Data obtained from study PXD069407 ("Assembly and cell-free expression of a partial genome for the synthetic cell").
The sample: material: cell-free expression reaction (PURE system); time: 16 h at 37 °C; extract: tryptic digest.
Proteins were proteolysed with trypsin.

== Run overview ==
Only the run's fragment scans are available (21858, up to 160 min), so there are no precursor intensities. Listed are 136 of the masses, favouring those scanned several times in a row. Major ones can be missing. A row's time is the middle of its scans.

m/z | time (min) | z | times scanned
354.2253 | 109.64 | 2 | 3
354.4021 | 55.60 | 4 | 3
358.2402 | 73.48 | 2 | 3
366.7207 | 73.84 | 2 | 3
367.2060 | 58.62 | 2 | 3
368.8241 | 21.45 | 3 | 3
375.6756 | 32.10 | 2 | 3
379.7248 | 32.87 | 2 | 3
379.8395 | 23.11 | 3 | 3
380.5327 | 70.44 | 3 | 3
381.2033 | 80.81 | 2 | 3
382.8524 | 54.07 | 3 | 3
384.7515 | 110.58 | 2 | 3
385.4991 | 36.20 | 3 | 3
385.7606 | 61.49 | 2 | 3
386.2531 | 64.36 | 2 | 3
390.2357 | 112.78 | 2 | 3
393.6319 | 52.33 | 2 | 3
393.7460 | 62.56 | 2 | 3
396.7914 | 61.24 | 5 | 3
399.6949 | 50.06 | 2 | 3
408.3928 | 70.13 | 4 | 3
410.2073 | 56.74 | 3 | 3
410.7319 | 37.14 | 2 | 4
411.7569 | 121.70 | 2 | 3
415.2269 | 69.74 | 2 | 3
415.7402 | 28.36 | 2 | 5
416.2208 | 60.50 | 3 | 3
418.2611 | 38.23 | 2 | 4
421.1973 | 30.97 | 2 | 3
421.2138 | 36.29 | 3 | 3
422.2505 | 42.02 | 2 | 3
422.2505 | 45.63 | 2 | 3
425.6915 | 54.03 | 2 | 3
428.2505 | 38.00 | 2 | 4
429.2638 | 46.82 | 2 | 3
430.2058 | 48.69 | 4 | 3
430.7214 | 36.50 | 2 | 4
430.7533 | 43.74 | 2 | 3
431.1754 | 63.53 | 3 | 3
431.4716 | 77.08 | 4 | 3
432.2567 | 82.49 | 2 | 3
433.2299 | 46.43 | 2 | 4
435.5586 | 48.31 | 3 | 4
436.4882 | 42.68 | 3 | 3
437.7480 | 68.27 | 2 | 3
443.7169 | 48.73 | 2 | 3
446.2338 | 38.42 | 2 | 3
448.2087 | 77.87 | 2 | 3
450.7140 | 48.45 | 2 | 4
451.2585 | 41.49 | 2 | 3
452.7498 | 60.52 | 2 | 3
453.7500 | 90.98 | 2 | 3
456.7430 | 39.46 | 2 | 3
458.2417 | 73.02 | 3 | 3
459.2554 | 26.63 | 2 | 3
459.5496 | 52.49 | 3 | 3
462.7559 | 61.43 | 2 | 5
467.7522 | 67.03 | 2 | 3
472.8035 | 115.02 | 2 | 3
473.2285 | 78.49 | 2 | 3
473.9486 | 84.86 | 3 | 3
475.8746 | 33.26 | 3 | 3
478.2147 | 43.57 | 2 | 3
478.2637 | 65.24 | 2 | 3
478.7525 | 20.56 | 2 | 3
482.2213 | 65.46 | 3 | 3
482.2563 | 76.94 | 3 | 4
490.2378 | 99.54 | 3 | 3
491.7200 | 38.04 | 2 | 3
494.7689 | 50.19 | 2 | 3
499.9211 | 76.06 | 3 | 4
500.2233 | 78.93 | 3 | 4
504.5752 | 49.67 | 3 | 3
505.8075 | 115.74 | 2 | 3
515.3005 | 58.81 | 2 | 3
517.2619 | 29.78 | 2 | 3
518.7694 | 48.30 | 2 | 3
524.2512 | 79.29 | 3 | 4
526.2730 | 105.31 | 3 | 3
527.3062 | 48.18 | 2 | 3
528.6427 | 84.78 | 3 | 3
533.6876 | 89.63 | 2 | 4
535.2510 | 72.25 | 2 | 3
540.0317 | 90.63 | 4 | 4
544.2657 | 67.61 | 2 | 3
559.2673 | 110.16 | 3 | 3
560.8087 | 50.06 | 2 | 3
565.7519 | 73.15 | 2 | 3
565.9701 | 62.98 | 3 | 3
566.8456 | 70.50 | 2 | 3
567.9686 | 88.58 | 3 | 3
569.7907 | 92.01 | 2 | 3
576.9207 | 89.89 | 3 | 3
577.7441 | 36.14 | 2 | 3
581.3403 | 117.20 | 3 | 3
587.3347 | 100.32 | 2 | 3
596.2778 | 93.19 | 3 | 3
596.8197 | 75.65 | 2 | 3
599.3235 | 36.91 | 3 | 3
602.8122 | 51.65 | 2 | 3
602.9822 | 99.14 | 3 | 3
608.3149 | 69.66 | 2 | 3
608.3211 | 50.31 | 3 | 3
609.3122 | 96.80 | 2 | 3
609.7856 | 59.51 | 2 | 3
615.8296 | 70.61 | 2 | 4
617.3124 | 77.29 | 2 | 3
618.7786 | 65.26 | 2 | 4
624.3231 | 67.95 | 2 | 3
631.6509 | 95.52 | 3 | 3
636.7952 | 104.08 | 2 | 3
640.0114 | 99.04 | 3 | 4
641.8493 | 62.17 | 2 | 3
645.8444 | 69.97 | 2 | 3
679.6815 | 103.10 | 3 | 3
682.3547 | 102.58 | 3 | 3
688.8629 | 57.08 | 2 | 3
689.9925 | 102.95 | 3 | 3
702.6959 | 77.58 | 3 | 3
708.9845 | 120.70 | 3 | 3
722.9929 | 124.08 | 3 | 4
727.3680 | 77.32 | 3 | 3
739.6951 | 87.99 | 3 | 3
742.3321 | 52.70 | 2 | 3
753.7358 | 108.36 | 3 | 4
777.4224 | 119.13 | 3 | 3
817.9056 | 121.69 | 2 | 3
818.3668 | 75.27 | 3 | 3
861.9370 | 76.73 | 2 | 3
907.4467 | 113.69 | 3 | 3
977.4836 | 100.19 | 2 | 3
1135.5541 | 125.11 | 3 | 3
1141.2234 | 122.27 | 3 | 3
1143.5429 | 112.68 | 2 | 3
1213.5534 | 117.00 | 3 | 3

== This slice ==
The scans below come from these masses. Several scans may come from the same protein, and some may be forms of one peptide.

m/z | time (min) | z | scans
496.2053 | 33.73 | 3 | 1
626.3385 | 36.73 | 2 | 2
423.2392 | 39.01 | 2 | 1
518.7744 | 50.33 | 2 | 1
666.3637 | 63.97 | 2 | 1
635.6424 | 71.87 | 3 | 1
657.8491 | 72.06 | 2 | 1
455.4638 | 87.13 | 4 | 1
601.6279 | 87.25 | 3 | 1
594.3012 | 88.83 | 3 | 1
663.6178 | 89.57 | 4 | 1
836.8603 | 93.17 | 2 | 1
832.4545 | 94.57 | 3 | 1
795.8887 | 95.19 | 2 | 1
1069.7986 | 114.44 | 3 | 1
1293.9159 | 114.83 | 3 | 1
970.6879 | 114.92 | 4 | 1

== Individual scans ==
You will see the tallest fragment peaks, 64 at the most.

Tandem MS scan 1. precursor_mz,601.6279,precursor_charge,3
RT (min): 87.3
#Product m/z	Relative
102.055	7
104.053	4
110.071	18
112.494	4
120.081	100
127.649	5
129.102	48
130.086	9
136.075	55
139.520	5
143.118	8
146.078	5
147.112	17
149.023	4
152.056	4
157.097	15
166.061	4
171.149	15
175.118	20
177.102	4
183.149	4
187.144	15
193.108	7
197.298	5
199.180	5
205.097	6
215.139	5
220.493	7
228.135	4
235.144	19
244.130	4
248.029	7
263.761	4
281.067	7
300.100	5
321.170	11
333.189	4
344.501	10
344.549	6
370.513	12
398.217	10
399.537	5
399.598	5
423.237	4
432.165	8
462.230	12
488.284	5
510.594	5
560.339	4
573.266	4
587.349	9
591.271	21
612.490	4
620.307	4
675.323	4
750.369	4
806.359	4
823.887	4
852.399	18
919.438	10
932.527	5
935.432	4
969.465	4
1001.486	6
Possible peptides:
* VGFFNPIASEKEEGTR and a sodium ion in place of a proton (+21.982 Da), position not fixed by the fragments: low
Interpreted peaks: 102.055 -> immonium E; 120.081 -> immonium F; 129.102 -> a2; 157.097 -> b2; 175.118 -> y1; 333.189 -> y3; 462.230 -> y4; 573.266 -> y5-H2O; 591.271 -> y5; 750.369 -> y13^2; 806.359 -> b15-NH3^2; 823.887 -> y14^2; 852.399 -> y15^2

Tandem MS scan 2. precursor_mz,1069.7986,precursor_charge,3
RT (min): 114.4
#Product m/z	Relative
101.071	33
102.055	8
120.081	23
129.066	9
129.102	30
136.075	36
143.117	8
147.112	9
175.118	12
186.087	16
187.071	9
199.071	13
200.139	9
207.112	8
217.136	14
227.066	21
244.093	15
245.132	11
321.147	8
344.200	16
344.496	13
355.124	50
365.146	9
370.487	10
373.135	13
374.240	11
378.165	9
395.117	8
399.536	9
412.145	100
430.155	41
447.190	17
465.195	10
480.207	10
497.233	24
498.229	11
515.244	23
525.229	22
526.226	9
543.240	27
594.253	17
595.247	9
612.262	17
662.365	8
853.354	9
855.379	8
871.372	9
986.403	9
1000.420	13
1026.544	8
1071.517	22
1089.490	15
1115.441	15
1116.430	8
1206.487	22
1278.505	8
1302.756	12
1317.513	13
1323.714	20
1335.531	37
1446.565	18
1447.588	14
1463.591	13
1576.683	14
Possible peptides:
* EDQGISFTEFSYNLLQGYDFAC(gsh)LNK: fairly high
Interpreted peaks: 101.071 -> immonium Q; 102.055 -> a1; 120.081 -> immonium F; 129.102 -> y1-H2O; 136.075 -> immonium Y; 147.112 -> y1; 186.087 -> int. QG; 227.066 -> b2-H2O; 244.093 -> int. DQ; 355.124 -> b3-H2O; 365.146 -> int. SYN; 373.135 -> b3; 374.240 -> y3; 378.165 -> int. FTE; 412.145 -> b4-H2O; 430.155 -> b4; 465.195 -> int. SFTE; 515.244 -> a5; 525.229 -> b5-H2O; 543.240 -> b5; 612.262 -> b6-H2O; 853.354 -> y5; 1000.420 -> y6; 1115.441 -> y7; 1278.505 -> y8; 1317.513 -> y9-H2O; 1335.531 -> y9; 1446.565 -> y10-NH3; 1463.591 -> y10; 1576.683 -> y11

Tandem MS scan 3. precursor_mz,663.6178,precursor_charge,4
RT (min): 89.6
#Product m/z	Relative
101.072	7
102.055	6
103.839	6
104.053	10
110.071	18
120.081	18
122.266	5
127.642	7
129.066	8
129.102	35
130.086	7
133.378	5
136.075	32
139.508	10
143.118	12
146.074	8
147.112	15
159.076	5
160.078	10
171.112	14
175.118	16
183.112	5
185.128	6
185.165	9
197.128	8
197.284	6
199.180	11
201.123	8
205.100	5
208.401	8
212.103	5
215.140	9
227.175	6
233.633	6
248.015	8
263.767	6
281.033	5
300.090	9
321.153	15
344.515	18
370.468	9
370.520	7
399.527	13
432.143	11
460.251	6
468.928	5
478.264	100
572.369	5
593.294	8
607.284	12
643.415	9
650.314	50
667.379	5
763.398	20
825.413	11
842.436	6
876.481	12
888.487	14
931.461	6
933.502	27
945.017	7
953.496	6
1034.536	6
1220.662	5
Possible peptides:
* RFQQAGHKPVALVGGATGLIGDPSFK: fairly high
Interpreted peaks: 101.072 -> immonium Q; 110.071 -> immonium H; 120.081 -> immonium F; 129.066 -> int. AG; 129.102 -> y1-H2O; 130.086 -> y1-NH3; 143.118 -> int. VA-CO; 147.112 -> y1; 159.076 -> int. TG; 171.112 -> int. VA; 185.128 -> int. AL; 197.128 -> int. PV; 199.180 -> int. LI-CO; 227.175 -> int. LI; 460.251 -> y4-H2O; 478.264 -> y4; 593.294 -> y5; 650.314 -> y6; 667.379 -> b12^2; 763.398 -> y7; 825.413 -> b7; 876.481 -> y8; 888.487 -> b18^2; 933.502 -> y9; 945.017 -> b19^2; 953.496 -> b8; 1034.536 -> y10; 1220.662 -> b11

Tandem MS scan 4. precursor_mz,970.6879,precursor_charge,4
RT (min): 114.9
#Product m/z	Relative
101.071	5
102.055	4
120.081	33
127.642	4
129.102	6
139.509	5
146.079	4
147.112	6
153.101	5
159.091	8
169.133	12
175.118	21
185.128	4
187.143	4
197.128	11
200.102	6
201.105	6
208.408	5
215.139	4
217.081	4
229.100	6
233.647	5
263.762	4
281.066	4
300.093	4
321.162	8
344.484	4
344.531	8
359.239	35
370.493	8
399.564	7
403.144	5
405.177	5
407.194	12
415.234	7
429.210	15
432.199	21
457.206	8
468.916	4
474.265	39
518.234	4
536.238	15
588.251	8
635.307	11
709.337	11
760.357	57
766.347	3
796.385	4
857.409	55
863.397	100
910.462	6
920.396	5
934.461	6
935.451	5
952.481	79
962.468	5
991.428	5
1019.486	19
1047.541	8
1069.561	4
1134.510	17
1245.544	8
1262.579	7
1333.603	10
Possible peptides:
* ITEC(gsh)LFSGSLSALSEADFEQLAQDGVPMVEMEK: very low
Interpreted peaks: 101.071 -> immonium Q; 102.055 -> immonium E; 120.081 -> immonium F; 129.102 -> y1-H2O; 147.112 -> y1; 187.143 -> a2; 197.128 -> b2-H2O; 215.139 -> b2; 403.144 -> int. SEAD; 405.177 -> int. FEQ; 407.194 -> y3; 432.199 -> y7^2; 518.234 -> y4-H2O; 536.238 -> y4; 588.251 -> int. PMVEM; 635.307 -> y5; 766.347 -> y6; 863.397 -> y7; 962.468 -> y8; 1019.486 -> y9; 1134.510 -> y10; 1245.544 -> y11-NH3; 1262.579 -> y11; 1333.603 -> y12

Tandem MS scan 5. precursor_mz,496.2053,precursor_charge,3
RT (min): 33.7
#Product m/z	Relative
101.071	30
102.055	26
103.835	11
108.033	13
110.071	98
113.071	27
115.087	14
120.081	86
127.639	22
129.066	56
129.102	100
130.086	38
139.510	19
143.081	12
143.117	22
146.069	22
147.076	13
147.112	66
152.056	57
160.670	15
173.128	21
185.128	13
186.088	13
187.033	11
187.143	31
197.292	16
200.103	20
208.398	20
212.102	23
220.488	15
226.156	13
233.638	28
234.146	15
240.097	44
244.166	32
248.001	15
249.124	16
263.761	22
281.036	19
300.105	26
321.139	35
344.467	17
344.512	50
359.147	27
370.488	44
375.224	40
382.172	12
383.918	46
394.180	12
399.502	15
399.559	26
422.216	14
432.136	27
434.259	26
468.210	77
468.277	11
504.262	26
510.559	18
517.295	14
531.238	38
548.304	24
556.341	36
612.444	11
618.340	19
Possible peptides: not identified

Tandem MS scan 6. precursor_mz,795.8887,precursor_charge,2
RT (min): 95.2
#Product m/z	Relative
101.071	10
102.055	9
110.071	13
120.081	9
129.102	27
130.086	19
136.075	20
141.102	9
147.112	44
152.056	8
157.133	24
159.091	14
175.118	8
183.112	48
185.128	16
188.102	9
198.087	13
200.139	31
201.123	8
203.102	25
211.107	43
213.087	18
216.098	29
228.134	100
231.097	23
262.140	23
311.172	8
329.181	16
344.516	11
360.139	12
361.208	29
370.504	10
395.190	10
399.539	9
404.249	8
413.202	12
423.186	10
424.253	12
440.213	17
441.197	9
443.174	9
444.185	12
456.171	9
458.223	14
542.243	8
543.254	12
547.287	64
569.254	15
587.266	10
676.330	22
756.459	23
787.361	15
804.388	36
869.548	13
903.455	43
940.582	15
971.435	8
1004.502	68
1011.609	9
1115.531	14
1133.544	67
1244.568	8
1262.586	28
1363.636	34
Possible peptides:
* LNTEETVQEWVDK: high
Interpreted peaks: 101.071 -> immonium Q; 102.055 -> immonium E; 129.102 -> y1-H2O; 130.086 -> y1-NH3; 147.112 -> y1; 159.091 -> immonium W; 183.112 -> int. TV-H2O; 188.102 -> int. NT-CO; 198.087 -> int. NT-H2O; 200.139 -> a2; 201.123 -> int. TV; 203.102 -> int. TE-CO; 211.107 -> b2-NH3; 213.087 -> int. TE-H2O; 216.098 -> int. NT; 228.134 -> b2; 231.097 -> int. TE; 262.140 -> y2; 311.172 -> b3-H2O; 329.181 -> b3; 360.139 -> int. TEE; 361.208 -> y3; 440.213 -> b4-H2O; 441.197 -> b4-NH3; 444.185 -> int. QEW; 458.223 -> b4; 543.254 -> int. VQEW; 547.287 -> y4; 569.254 -> b5-H2O; 587.266 -> b5; 676.330 -> y5; 804.388 -> y6; 903.455 -> y7; 1004.502 -> y8; 1115.531 -> y9-H2O; 1133.544 -> y9; 1244.568 -> y10-H2O; 1262.586 -> y10; 1363.636 -> y11

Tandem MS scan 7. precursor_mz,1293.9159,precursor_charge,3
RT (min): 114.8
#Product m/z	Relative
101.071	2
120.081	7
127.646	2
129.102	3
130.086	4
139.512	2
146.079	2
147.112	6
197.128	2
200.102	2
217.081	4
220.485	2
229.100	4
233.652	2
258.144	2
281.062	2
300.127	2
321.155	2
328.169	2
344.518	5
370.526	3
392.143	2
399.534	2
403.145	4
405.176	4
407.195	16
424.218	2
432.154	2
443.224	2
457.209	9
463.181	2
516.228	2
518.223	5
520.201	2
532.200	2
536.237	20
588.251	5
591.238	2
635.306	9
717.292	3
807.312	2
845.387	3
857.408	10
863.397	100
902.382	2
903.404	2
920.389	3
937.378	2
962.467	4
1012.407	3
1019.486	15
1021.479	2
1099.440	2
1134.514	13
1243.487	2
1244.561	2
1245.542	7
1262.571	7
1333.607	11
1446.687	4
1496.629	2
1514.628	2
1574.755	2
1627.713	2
Possible peptides:
* ITEC(gsh)LFSGSLSALSEADFEQLAQDGVPMVEMEK: medium
Interpreted peaks: 101.071 -> immonium Q; 120.081 -> immonium F; 129.102 -> y1-H2O; 130.086 -> y1-NH3; 147.112 -> y1; 197.128 -> b2-H2O; 200.102 -> int. AQ; 217.081 -> int. SE; 229.100 -> int. PM; 258.144 -> y2-H2O; 328.169 -> int. VPM; 392.143 -> int. DFE; 403.145 -> int. SEAD; 405.176 -> int. FEQ; 407.195 -> y3; 457.209 -> int. PMVE; 463.181 -> int. EADF; 518.223 -> y4-H2O; 520.201 -> int. DFEQ; 536.237 -> y4; 588.251 -> int. PMVEM; 635.306 -> y5; 717.292 -> int. PMVEME; 845.387 -> y7-H2O; 863.397 -> y7; 962.467 -> y8; 1012.407 -> b6; 1019.486 -> y9; 1099.440 -> b7; 1134.514 -> y10; 1243.487 -> b9; 1244.561 -> y11-H2O; 1245.542 -> y11-NH3; 1262.571 -> y11; 1333.607 -> y12; 1446.687 -> y13; 1496.629 -> b12-H2O; 1574.755 -> y14; 1627.713 -> b13

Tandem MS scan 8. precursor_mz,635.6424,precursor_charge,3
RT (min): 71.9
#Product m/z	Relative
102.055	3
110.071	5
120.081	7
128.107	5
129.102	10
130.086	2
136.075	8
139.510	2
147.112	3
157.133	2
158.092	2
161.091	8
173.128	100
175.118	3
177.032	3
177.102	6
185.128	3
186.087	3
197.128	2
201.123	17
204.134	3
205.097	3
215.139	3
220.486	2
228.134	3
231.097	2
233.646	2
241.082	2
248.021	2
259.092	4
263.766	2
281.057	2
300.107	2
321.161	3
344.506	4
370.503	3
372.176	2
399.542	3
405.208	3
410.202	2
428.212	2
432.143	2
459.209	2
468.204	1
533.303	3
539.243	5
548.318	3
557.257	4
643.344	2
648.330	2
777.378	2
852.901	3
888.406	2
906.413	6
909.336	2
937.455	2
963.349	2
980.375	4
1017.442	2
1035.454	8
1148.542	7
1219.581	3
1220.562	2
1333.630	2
Possible peptides:
* SIEEINALEEEDKNSGK: high
Interpreted peaks: 102.055 -> immonium E; 129.102 -> y1-H2O; 130.086 -> y1-NH3; 147.112 -> y1; 157.133 -> int. AL-CO; 158.092 -> int. NA-CO; 173.128 -> a2; 185.128 -> int. AL; 186.087 -> int. NA; 201.123 -> b2; 204.134 -> y2; 228.134 -> int. IN; 231.097 -> int. EE-CO; 241.082 -> int. EE-H2O; 259.092 -> int. EE; 372.176 -> int. IEE; 405.208 -> y4; 428.212 -> int. EINA; 459.209 -> b4; 533.303 -> y5; 648.330 -> y6; 777.378 -> y7; 852.901 -> y15^2; 888.406 -> y8-H2O; 906.413 -> y8; 1017.442 -> y9-H2O; 1035.454 -> y9; 1148.542 -> y10; 1219.581 -> y11; 1333.630 -> y12

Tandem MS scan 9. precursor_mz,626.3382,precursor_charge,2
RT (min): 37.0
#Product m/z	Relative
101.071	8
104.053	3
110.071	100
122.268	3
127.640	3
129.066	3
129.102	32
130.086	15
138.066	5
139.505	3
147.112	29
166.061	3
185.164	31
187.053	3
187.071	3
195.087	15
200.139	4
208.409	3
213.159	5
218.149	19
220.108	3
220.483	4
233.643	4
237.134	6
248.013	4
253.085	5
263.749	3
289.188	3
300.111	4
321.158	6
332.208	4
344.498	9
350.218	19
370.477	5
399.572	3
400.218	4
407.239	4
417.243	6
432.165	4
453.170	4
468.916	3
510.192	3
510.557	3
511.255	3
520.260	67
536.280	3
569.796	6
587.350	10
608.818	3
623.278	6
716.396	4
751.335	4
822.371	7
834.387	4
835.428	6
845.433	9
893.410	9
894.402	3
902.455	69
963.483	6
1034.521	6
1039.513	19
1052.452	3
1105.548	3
Possible peptides:
* LVHGEEGLQAAK: high
Interpreted peaks: 101.071 -> immonium Q; 110.071 -> immonium H; 129.102 -> y1-H2O; 130.086 -> y1-NH3; 147.112 -> y1; 185.164 -> a2; 187.071 -> int. GE; 195.087 -> int. HG; 200.139 -> y2-H2O; 213.159 -> b2; 218.149 -> y2; 237.134 -> int. VH; 289.188 -> y3; 332.208 -> b3-H2O; 350.218 -> b3; 400.218 -> y4-NH3; 407.239 -> b4; 417.243 -> y4; 453.170 -> int. HGEE; 511.255 -> y10-H2O^2; 520.260 -> y10^2; 536.280 -> b5; 569.796 -> y11^2; 587.350 -> y6; 716.396 -> y7; 835.428 -> b8; 845.433 -> y8; 902.455 -> y9; 963.483 -> b9; 1034.521 -> b10; 1039.513 -> y10; 1105.548 -> b11

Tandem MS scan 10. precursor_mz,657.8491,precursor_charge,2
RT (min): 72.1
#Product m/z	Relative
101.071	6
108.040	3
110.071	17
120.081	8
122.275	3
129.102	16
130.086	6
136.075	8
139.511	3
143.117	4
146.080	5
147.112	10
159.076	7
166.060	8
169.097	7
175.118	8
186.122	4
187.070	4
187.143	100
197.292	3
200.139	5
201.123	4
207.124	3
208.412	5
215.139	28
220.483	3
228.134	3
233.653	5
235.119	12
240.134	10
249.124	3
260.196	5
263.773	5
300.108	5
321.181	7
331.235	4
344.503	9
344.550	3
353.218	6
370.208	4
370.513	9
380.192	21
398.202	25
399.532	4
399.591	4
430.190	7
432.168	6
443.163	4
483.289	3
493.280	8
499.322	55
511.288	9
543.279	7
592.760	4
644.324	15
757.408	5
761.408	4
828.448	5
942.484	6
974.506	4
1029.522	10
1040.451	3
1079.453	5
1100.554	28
Possible peptides:
* TIASNAITIN(-nh3)GEK: medium
Interpreted peaks: 129.102 -> y1-H2O; 130.086 -> y1-NH3; 147.112 -> y1; 187.143 -> a2; 215.139 -> b2; 370.208 -> y7-H2O^2; 430.190 -> y4; 543.279 -> y5; 644.324 -> y6; 757.408 -> y7; 828.448 -> y8; 942.484 -> y9; 1029.522 -> y10; 1100.554 -> y11

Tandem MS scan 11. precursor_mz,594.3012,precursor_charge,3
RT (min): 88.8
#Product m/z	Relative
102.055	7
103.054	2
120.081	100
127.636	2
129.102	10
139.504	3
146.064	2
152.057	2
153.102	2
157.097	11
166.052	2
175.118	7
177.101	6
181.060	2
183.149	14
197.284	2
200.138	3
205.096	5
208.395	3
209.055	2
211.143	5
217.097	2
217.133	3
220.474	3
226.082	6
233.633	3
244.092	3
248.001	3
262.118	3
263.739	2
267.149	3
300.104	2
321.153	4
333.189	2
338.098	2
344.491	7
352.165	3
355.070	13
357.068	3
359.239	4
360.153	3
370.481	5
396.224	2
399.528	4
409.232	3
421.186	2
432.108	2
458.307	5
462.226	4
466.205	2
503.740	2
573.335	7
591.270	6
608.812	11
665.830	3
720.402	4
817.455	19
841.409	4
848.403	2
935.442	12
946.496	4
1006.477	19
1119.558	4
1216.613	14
Possible peptides:
* VGFFNPIASEKEEGTR: high
Interpreted peaks: 102.055 -> immonium E; 120.081 -> immonium F; 129.102 -> a2; 157.097 -> b2; 175.118 -> y1; 177.101 -> int. GF-CO; 183.149 -> int. PI-CO; 205.096 -> int. GF; 211.143 -> int. PI; 262.118 -> int. FN; 333.189 -> y3; 352.165 -> int. GFF; 396.224 -> int. NPIA; 462.226 -> y4; 466.205 -> int. GFFN; 503.740 -> y9^2; 591.270 -> y5; 608.812 -> y11^2; 665.830 -> y12^2; 841.409 -> y15^2; 848.403 -> y7; 935.442 -> y8; 1006.477 -> y9; 1119.558 -> y10; 1216.613 -> y11
Probably co-isolated: ENEPFDVALR, 2+, precursor 595.30. Ions: 244.092 -> b2; 359.239 -> y3; 458.307 -> y4; 573.335 -> y5; 720.402 -> y6; 817.455 -> y7; 946.496 -> y8

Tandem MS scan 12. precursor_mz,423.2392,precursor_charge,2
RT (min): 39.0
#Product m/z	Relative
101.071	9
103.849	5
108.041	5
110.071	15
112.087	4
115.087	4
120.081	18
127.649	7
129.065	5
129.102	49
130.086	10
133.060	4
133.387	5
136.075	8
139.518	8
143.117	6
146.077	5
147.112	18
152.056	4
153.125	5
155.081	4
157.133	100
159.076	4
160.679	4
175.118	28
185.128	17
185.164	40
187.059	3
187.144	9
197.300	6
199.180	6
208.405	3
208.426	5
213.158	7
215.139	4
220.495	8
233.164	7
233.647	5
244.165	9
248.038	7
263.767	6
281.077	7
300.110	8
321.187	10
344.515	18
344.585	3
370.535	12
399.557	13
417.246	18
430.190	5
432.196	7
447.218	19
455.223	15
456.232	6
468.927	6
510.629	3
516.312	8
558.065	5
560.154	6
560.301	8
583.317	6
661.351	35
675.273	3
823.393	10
Possible peptides:
* AITINGEK: high
Interpreted peaks: 129.102 -> y1-H2O; 130.086 -> y1-NH3; 147.112 -> y1; 157.133 -> a2; 185.128 -> b2; 430.190 -> y4-NH3; 447.218 -> y4; 560.301 -> y5; 661.351 -> y6

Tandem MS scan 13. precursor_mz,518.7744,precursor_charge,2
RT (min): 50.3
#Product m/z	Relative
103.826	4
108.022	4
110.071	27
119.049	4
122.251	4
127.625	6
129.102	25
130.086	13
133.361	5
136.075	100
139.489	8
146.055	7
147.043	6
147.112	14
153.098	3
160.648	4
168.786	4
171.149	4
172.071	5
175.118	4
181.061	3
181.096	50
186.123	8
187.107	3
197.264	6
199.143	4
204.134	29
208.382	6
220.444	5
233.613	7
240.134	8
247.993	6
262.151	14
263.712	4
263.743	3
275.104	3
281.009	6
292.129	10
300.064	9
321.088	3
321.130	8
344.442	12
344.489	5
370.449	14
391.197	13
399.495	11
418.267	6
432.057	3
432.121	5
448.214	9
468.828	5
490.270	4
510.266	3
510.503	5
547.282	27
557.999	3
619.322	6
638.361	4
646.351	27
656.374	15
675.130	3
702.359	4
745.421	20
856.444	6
Possible peptides:
* YQVVVADSR: high
Interpreted peaks: 136.075 -> immonium Y; 175.118 -> y1; 262.151 -> y2; 275.104 -> b2-NH3; 292.129 -> b2; 391.197 -> b3; 448.214 -> y4; 490.270 -> b4; 510.266 -> p-NH3^2; 547.282 -> y5; 646.351 -> y6; 745.421 -> y7; 856.444 -> y8-NH3

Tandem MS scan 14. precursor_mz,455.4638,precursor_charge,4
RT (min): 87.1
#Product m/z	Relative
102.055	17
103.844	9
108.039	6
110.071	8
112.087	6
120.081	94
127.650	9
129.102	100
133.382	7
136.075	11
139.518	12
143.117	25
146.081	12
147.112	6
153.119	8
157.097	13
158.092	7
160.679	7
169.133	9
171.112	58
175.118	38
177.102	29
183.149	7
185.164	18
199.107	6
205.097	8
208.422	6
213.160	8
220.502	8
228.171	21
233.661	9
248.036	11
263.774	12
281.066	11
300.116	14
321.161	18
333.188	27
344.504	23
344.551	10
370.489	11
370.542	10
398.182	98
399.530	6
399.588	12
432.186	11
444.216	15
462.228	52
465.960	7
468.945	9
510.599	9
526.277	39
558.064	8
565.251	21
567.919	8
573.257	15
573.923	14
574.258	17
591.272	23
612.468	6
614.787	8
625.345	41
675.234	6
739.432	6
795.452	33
Possible peptides:
* VGFFNPIASEKEEGTR, carrying a calcium ion in place of two protons (+37.947 Da) at an undetermined site: low
Interpreted peaks: 102.055 -> immonium E; 112.087 -> immonium R-NH3; 120.081 -> immonium F; 129.102 -> a2; 157.097 -> b2; 158.092 -> y1-NH3; 175.118 -> y1; 333.188 -> y3; 444.216 -> y4-H2O; 462.228 -> y4; 573.257 -> y5-H2O; 573.923 -> y15^3; 574.258 -> y15^3 M+1; 591.272 -> y5; 614.787 -> b11^2

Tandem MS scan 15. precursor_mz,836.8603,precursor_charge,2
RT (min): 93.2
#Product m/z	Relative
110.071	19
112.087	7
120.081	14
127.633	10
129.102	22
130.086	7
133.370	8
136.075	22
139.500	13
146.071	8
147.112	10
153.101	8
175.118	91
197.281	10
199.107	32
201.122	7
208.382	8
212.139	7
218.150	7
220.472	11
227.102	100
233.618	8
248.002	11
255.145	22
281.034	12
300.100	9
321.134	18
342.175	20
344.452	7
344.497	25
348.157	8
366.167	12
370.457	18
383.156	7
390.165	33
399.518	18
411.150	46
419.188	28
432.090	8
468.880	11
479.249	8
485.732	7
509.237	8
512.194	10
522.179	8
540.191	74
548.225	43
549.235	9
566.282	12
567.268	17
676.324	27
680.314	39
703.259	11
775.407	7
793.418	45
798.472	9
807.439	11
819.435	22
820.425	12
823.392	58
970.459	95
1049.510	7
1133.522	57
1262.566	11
Possible peptides:
* (pyro)-QSDPEYFFKEEDR: high
Interpreted peaks: 112.087 -> immonium R-NH3; 120.081 -> immonium F; 136.075 -> immonium Y; 175.118 -> y1; 199.107 -> int. PE-CO; 227.102 -> int. PE; 383.156 -> a4; 390.165 -> int. PEY; 411.150 -> b4; 419.188 -> y3; 485.732 -> y7^2; 512.194 -> a5; 522.179 -> b5-H2O; 540.191 -> b5; 548.225 -> y4; 567.268 -> y8^2; 676.324 -> y5; 680.314 -> y10^2; 703.259 -> b6; 823.392 -> y6; 970.459 -> y7; 1133.522 -> y8; 1262.566 -> y9

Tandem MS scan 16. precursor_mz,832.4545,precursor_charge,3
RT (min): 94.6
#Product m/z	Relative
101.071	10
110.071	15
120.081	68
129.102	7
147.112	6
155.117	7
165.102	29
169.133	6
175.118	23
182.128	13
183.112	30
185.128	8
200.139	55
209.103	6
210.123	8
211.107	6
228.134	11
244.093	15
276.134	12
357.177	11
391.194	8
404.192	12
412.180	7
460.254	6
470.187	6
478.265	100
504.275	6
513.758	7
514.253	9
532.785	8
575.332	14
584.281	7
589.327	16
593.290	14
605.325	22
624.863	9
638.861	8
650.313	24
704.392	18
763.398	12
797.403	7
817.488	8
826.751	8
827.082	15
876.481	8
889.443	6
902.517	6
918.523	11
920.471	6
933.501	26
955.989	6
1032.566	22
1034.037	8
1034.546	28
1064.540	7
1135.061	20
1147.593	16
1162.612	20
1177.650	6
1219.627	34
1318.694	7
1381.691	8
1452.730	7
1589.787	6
Relative to scan 3, the neutral mass is about 156.10 Da lighter. The peaks in common include that scan's y1, y4, y5, y6, y7, y8, y9 and y10. Shifted by that mass, divided by the ion's charge: scan 3's b8 to 797.403 (b7 here), b12^2 to 589.327 (b11^2 here).
Possible peptides:
* FQQAGHKPVALVGGATGLIGDPSFK: high
Interpreted peaks: 101.071 -> immonium Q; 110.071 -> immonium H; 120.081 -> immonium F; 129.102 -> y1-H2O; 147.112 -> y1; 185.128 -> int. AL; 276.134 -> b2; 404.192 -> b3; 460.254 -> y4-H2O; 478.265 -> y4; 532.785 -> b10^2; 589.327 -> b11^2; 593.290 -> y5; 638.861 -> b12^2; 650.313 -> y6; 763.398 -> y7; 797.403 -> b7; 876.481 -> y8; 933.501 -> y9; 1034.546 -> y10; 1162.612 -> y12; 1177.650 -> b11; 1219.627 -> y13; 1318.694 -> y14
Probably co-isolated: QVSDGVAHIHASFNNTIVTITDR, 3+, precursor 832.43. Ions: 175.118 -> y1; 228.134 -> b2; 391.194 -> y3; 504.275 -> y4; 605.325 -> y5; 704.392 -> y6; 918.523 -> y8; 1032.566 -> y9

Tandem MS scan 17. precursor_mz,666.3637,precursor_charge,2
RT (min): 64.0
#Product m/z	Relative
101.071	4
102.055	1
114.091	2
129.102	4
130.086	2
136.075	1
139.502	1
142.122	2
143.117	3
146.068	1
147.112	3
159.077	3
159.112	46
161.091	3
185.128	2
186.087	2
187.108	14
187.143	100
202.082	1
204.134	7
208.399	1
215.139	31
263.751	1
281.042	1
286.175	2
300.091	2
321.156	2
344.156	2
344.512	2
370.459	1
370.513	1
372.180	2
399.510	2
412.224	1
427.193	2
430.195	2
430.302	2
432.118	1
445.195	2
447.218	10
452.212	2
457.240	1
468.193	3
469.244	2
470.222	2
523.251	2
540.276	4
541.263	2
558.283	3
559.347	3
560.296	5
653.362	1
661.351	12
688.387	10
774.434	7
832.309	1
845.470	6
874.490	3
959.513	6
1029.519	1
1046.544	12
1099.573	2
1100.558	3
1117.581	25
Compared with scan 12, the neutral mass is about 486.25 Da heavier. Recurring here: scan 12's y1, y4, y5 and y6.
Possible peptides:
* TIASNAITINGEK: high
Interpreted peaks: 102.055 -> immonium E; 129.102 -> y1-H2O; 130.086 -> y1-NH3; 147.112 -> y1; 159.077 -> int. AS; 185.128 -> int. IA; 186.087 -> int. NA; 187.143 -> a2; 202.082 -> int. SN; 215.139 -> b2; 286.175 -> b3; 344.156 -> int. ASNA; 430.195 -> y4-NH3; 447.218 -> y4; 469.244 -> b5-H2O; 470.222 -> b5-NH3; 540.276 -> b6-H2O; 541.263 -> b6-NH3; 558.283 -> b6; 560.296 -> y5; 653.362 -> b7-H2O; 661.351 -> y6; 774.434 -> y7; 845.470 -> y8; 959.513 -> y9; 1029.519 -> y10-NH3; 1046.544 -> y10; 1099.573 -> y11-H2O; 1100.558 -> y11-NH3; 1117.581 -> y11

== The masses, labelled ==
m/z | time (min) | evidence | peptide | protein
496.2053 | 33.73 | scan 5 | unassigned | -
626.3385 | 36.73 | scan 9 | LVHGEEGLQAAK | tyrS
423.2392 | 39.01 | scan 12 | AITINGEK | tyrS
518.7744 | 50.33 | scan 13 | YQVVVADSR | rpsP
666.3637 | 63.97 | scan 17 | TIASNAITINGEK | tyrS
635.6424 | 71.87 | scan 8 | SIEEINALEEEDKNSGK | tyrS
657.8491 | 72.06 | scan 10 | TIASNAITIN(-nh3)GEK (uncertain) | tyrS, if the peptide is right
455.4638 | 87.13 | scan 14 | VGFFNPIASEKEEGTR with a calcium ion in place of two protons (+37.947 Da); the site is not settled (only a guess) | rpsP, if the peptide is right
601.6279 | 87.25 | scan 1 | VGFFNPIASEKEEGTR, carrying a sodium ion in place of a proton (+21.982 Da) at an undetermined site (only a guess) | rpsP, if the peptide is right
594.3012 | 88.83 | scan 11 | VGFFNPIASEKEEGTR | rpsP
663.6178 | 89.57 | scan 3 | RFQQAGHKPVALVGGATGLIGDPSFK | tyrS
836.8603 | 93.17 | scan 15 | (pyro)-QSDPEYFFKEEDR | tyrS
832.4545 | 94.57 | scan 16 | FQQAGHKPVALVGGATGLIGDPSFK | tyrS
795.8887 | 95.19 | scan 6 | LNTEETVQEWVDK | tyrS
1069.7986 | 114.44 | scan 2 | EDQGISFTEFSYNLLQGYDFAC(gsh)LNK | tyrS
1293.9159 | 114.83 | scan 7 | ITEC(gsh)LFSGSLSALSEADFEQLAQDGVPMVEMEK (uncertain) | tyrS, if the peptide is right
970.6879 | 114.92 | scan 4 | ITEC(gsh)LFSGSLSALSEADFEQLAQDGVPMVEMEK (only a guess) | tyrS, if the peptide is right

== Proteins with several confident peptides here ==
- Scans 2, 3, 6, 8, 9, 12, 15, 16 and 17: 9 peptides of Tyrosine--tRNA ligase (tyrS, P0AGK0, Escherichia coli). These scans cover residues 60-85, 91-103, 164-188, 279-295, 310-321 and 378-403 of its 424 residues. Scans 4, 7 and 10 may belong here too.
- Scans 11 and 13: 2 peptides of Small ribosomal subunit protein bS16 (rpsP, P0A7T5, Escherichia coli). These scans cover residues 17-25 and 36-51 of its 82 residues. Scans 1 and 14 may belong here too.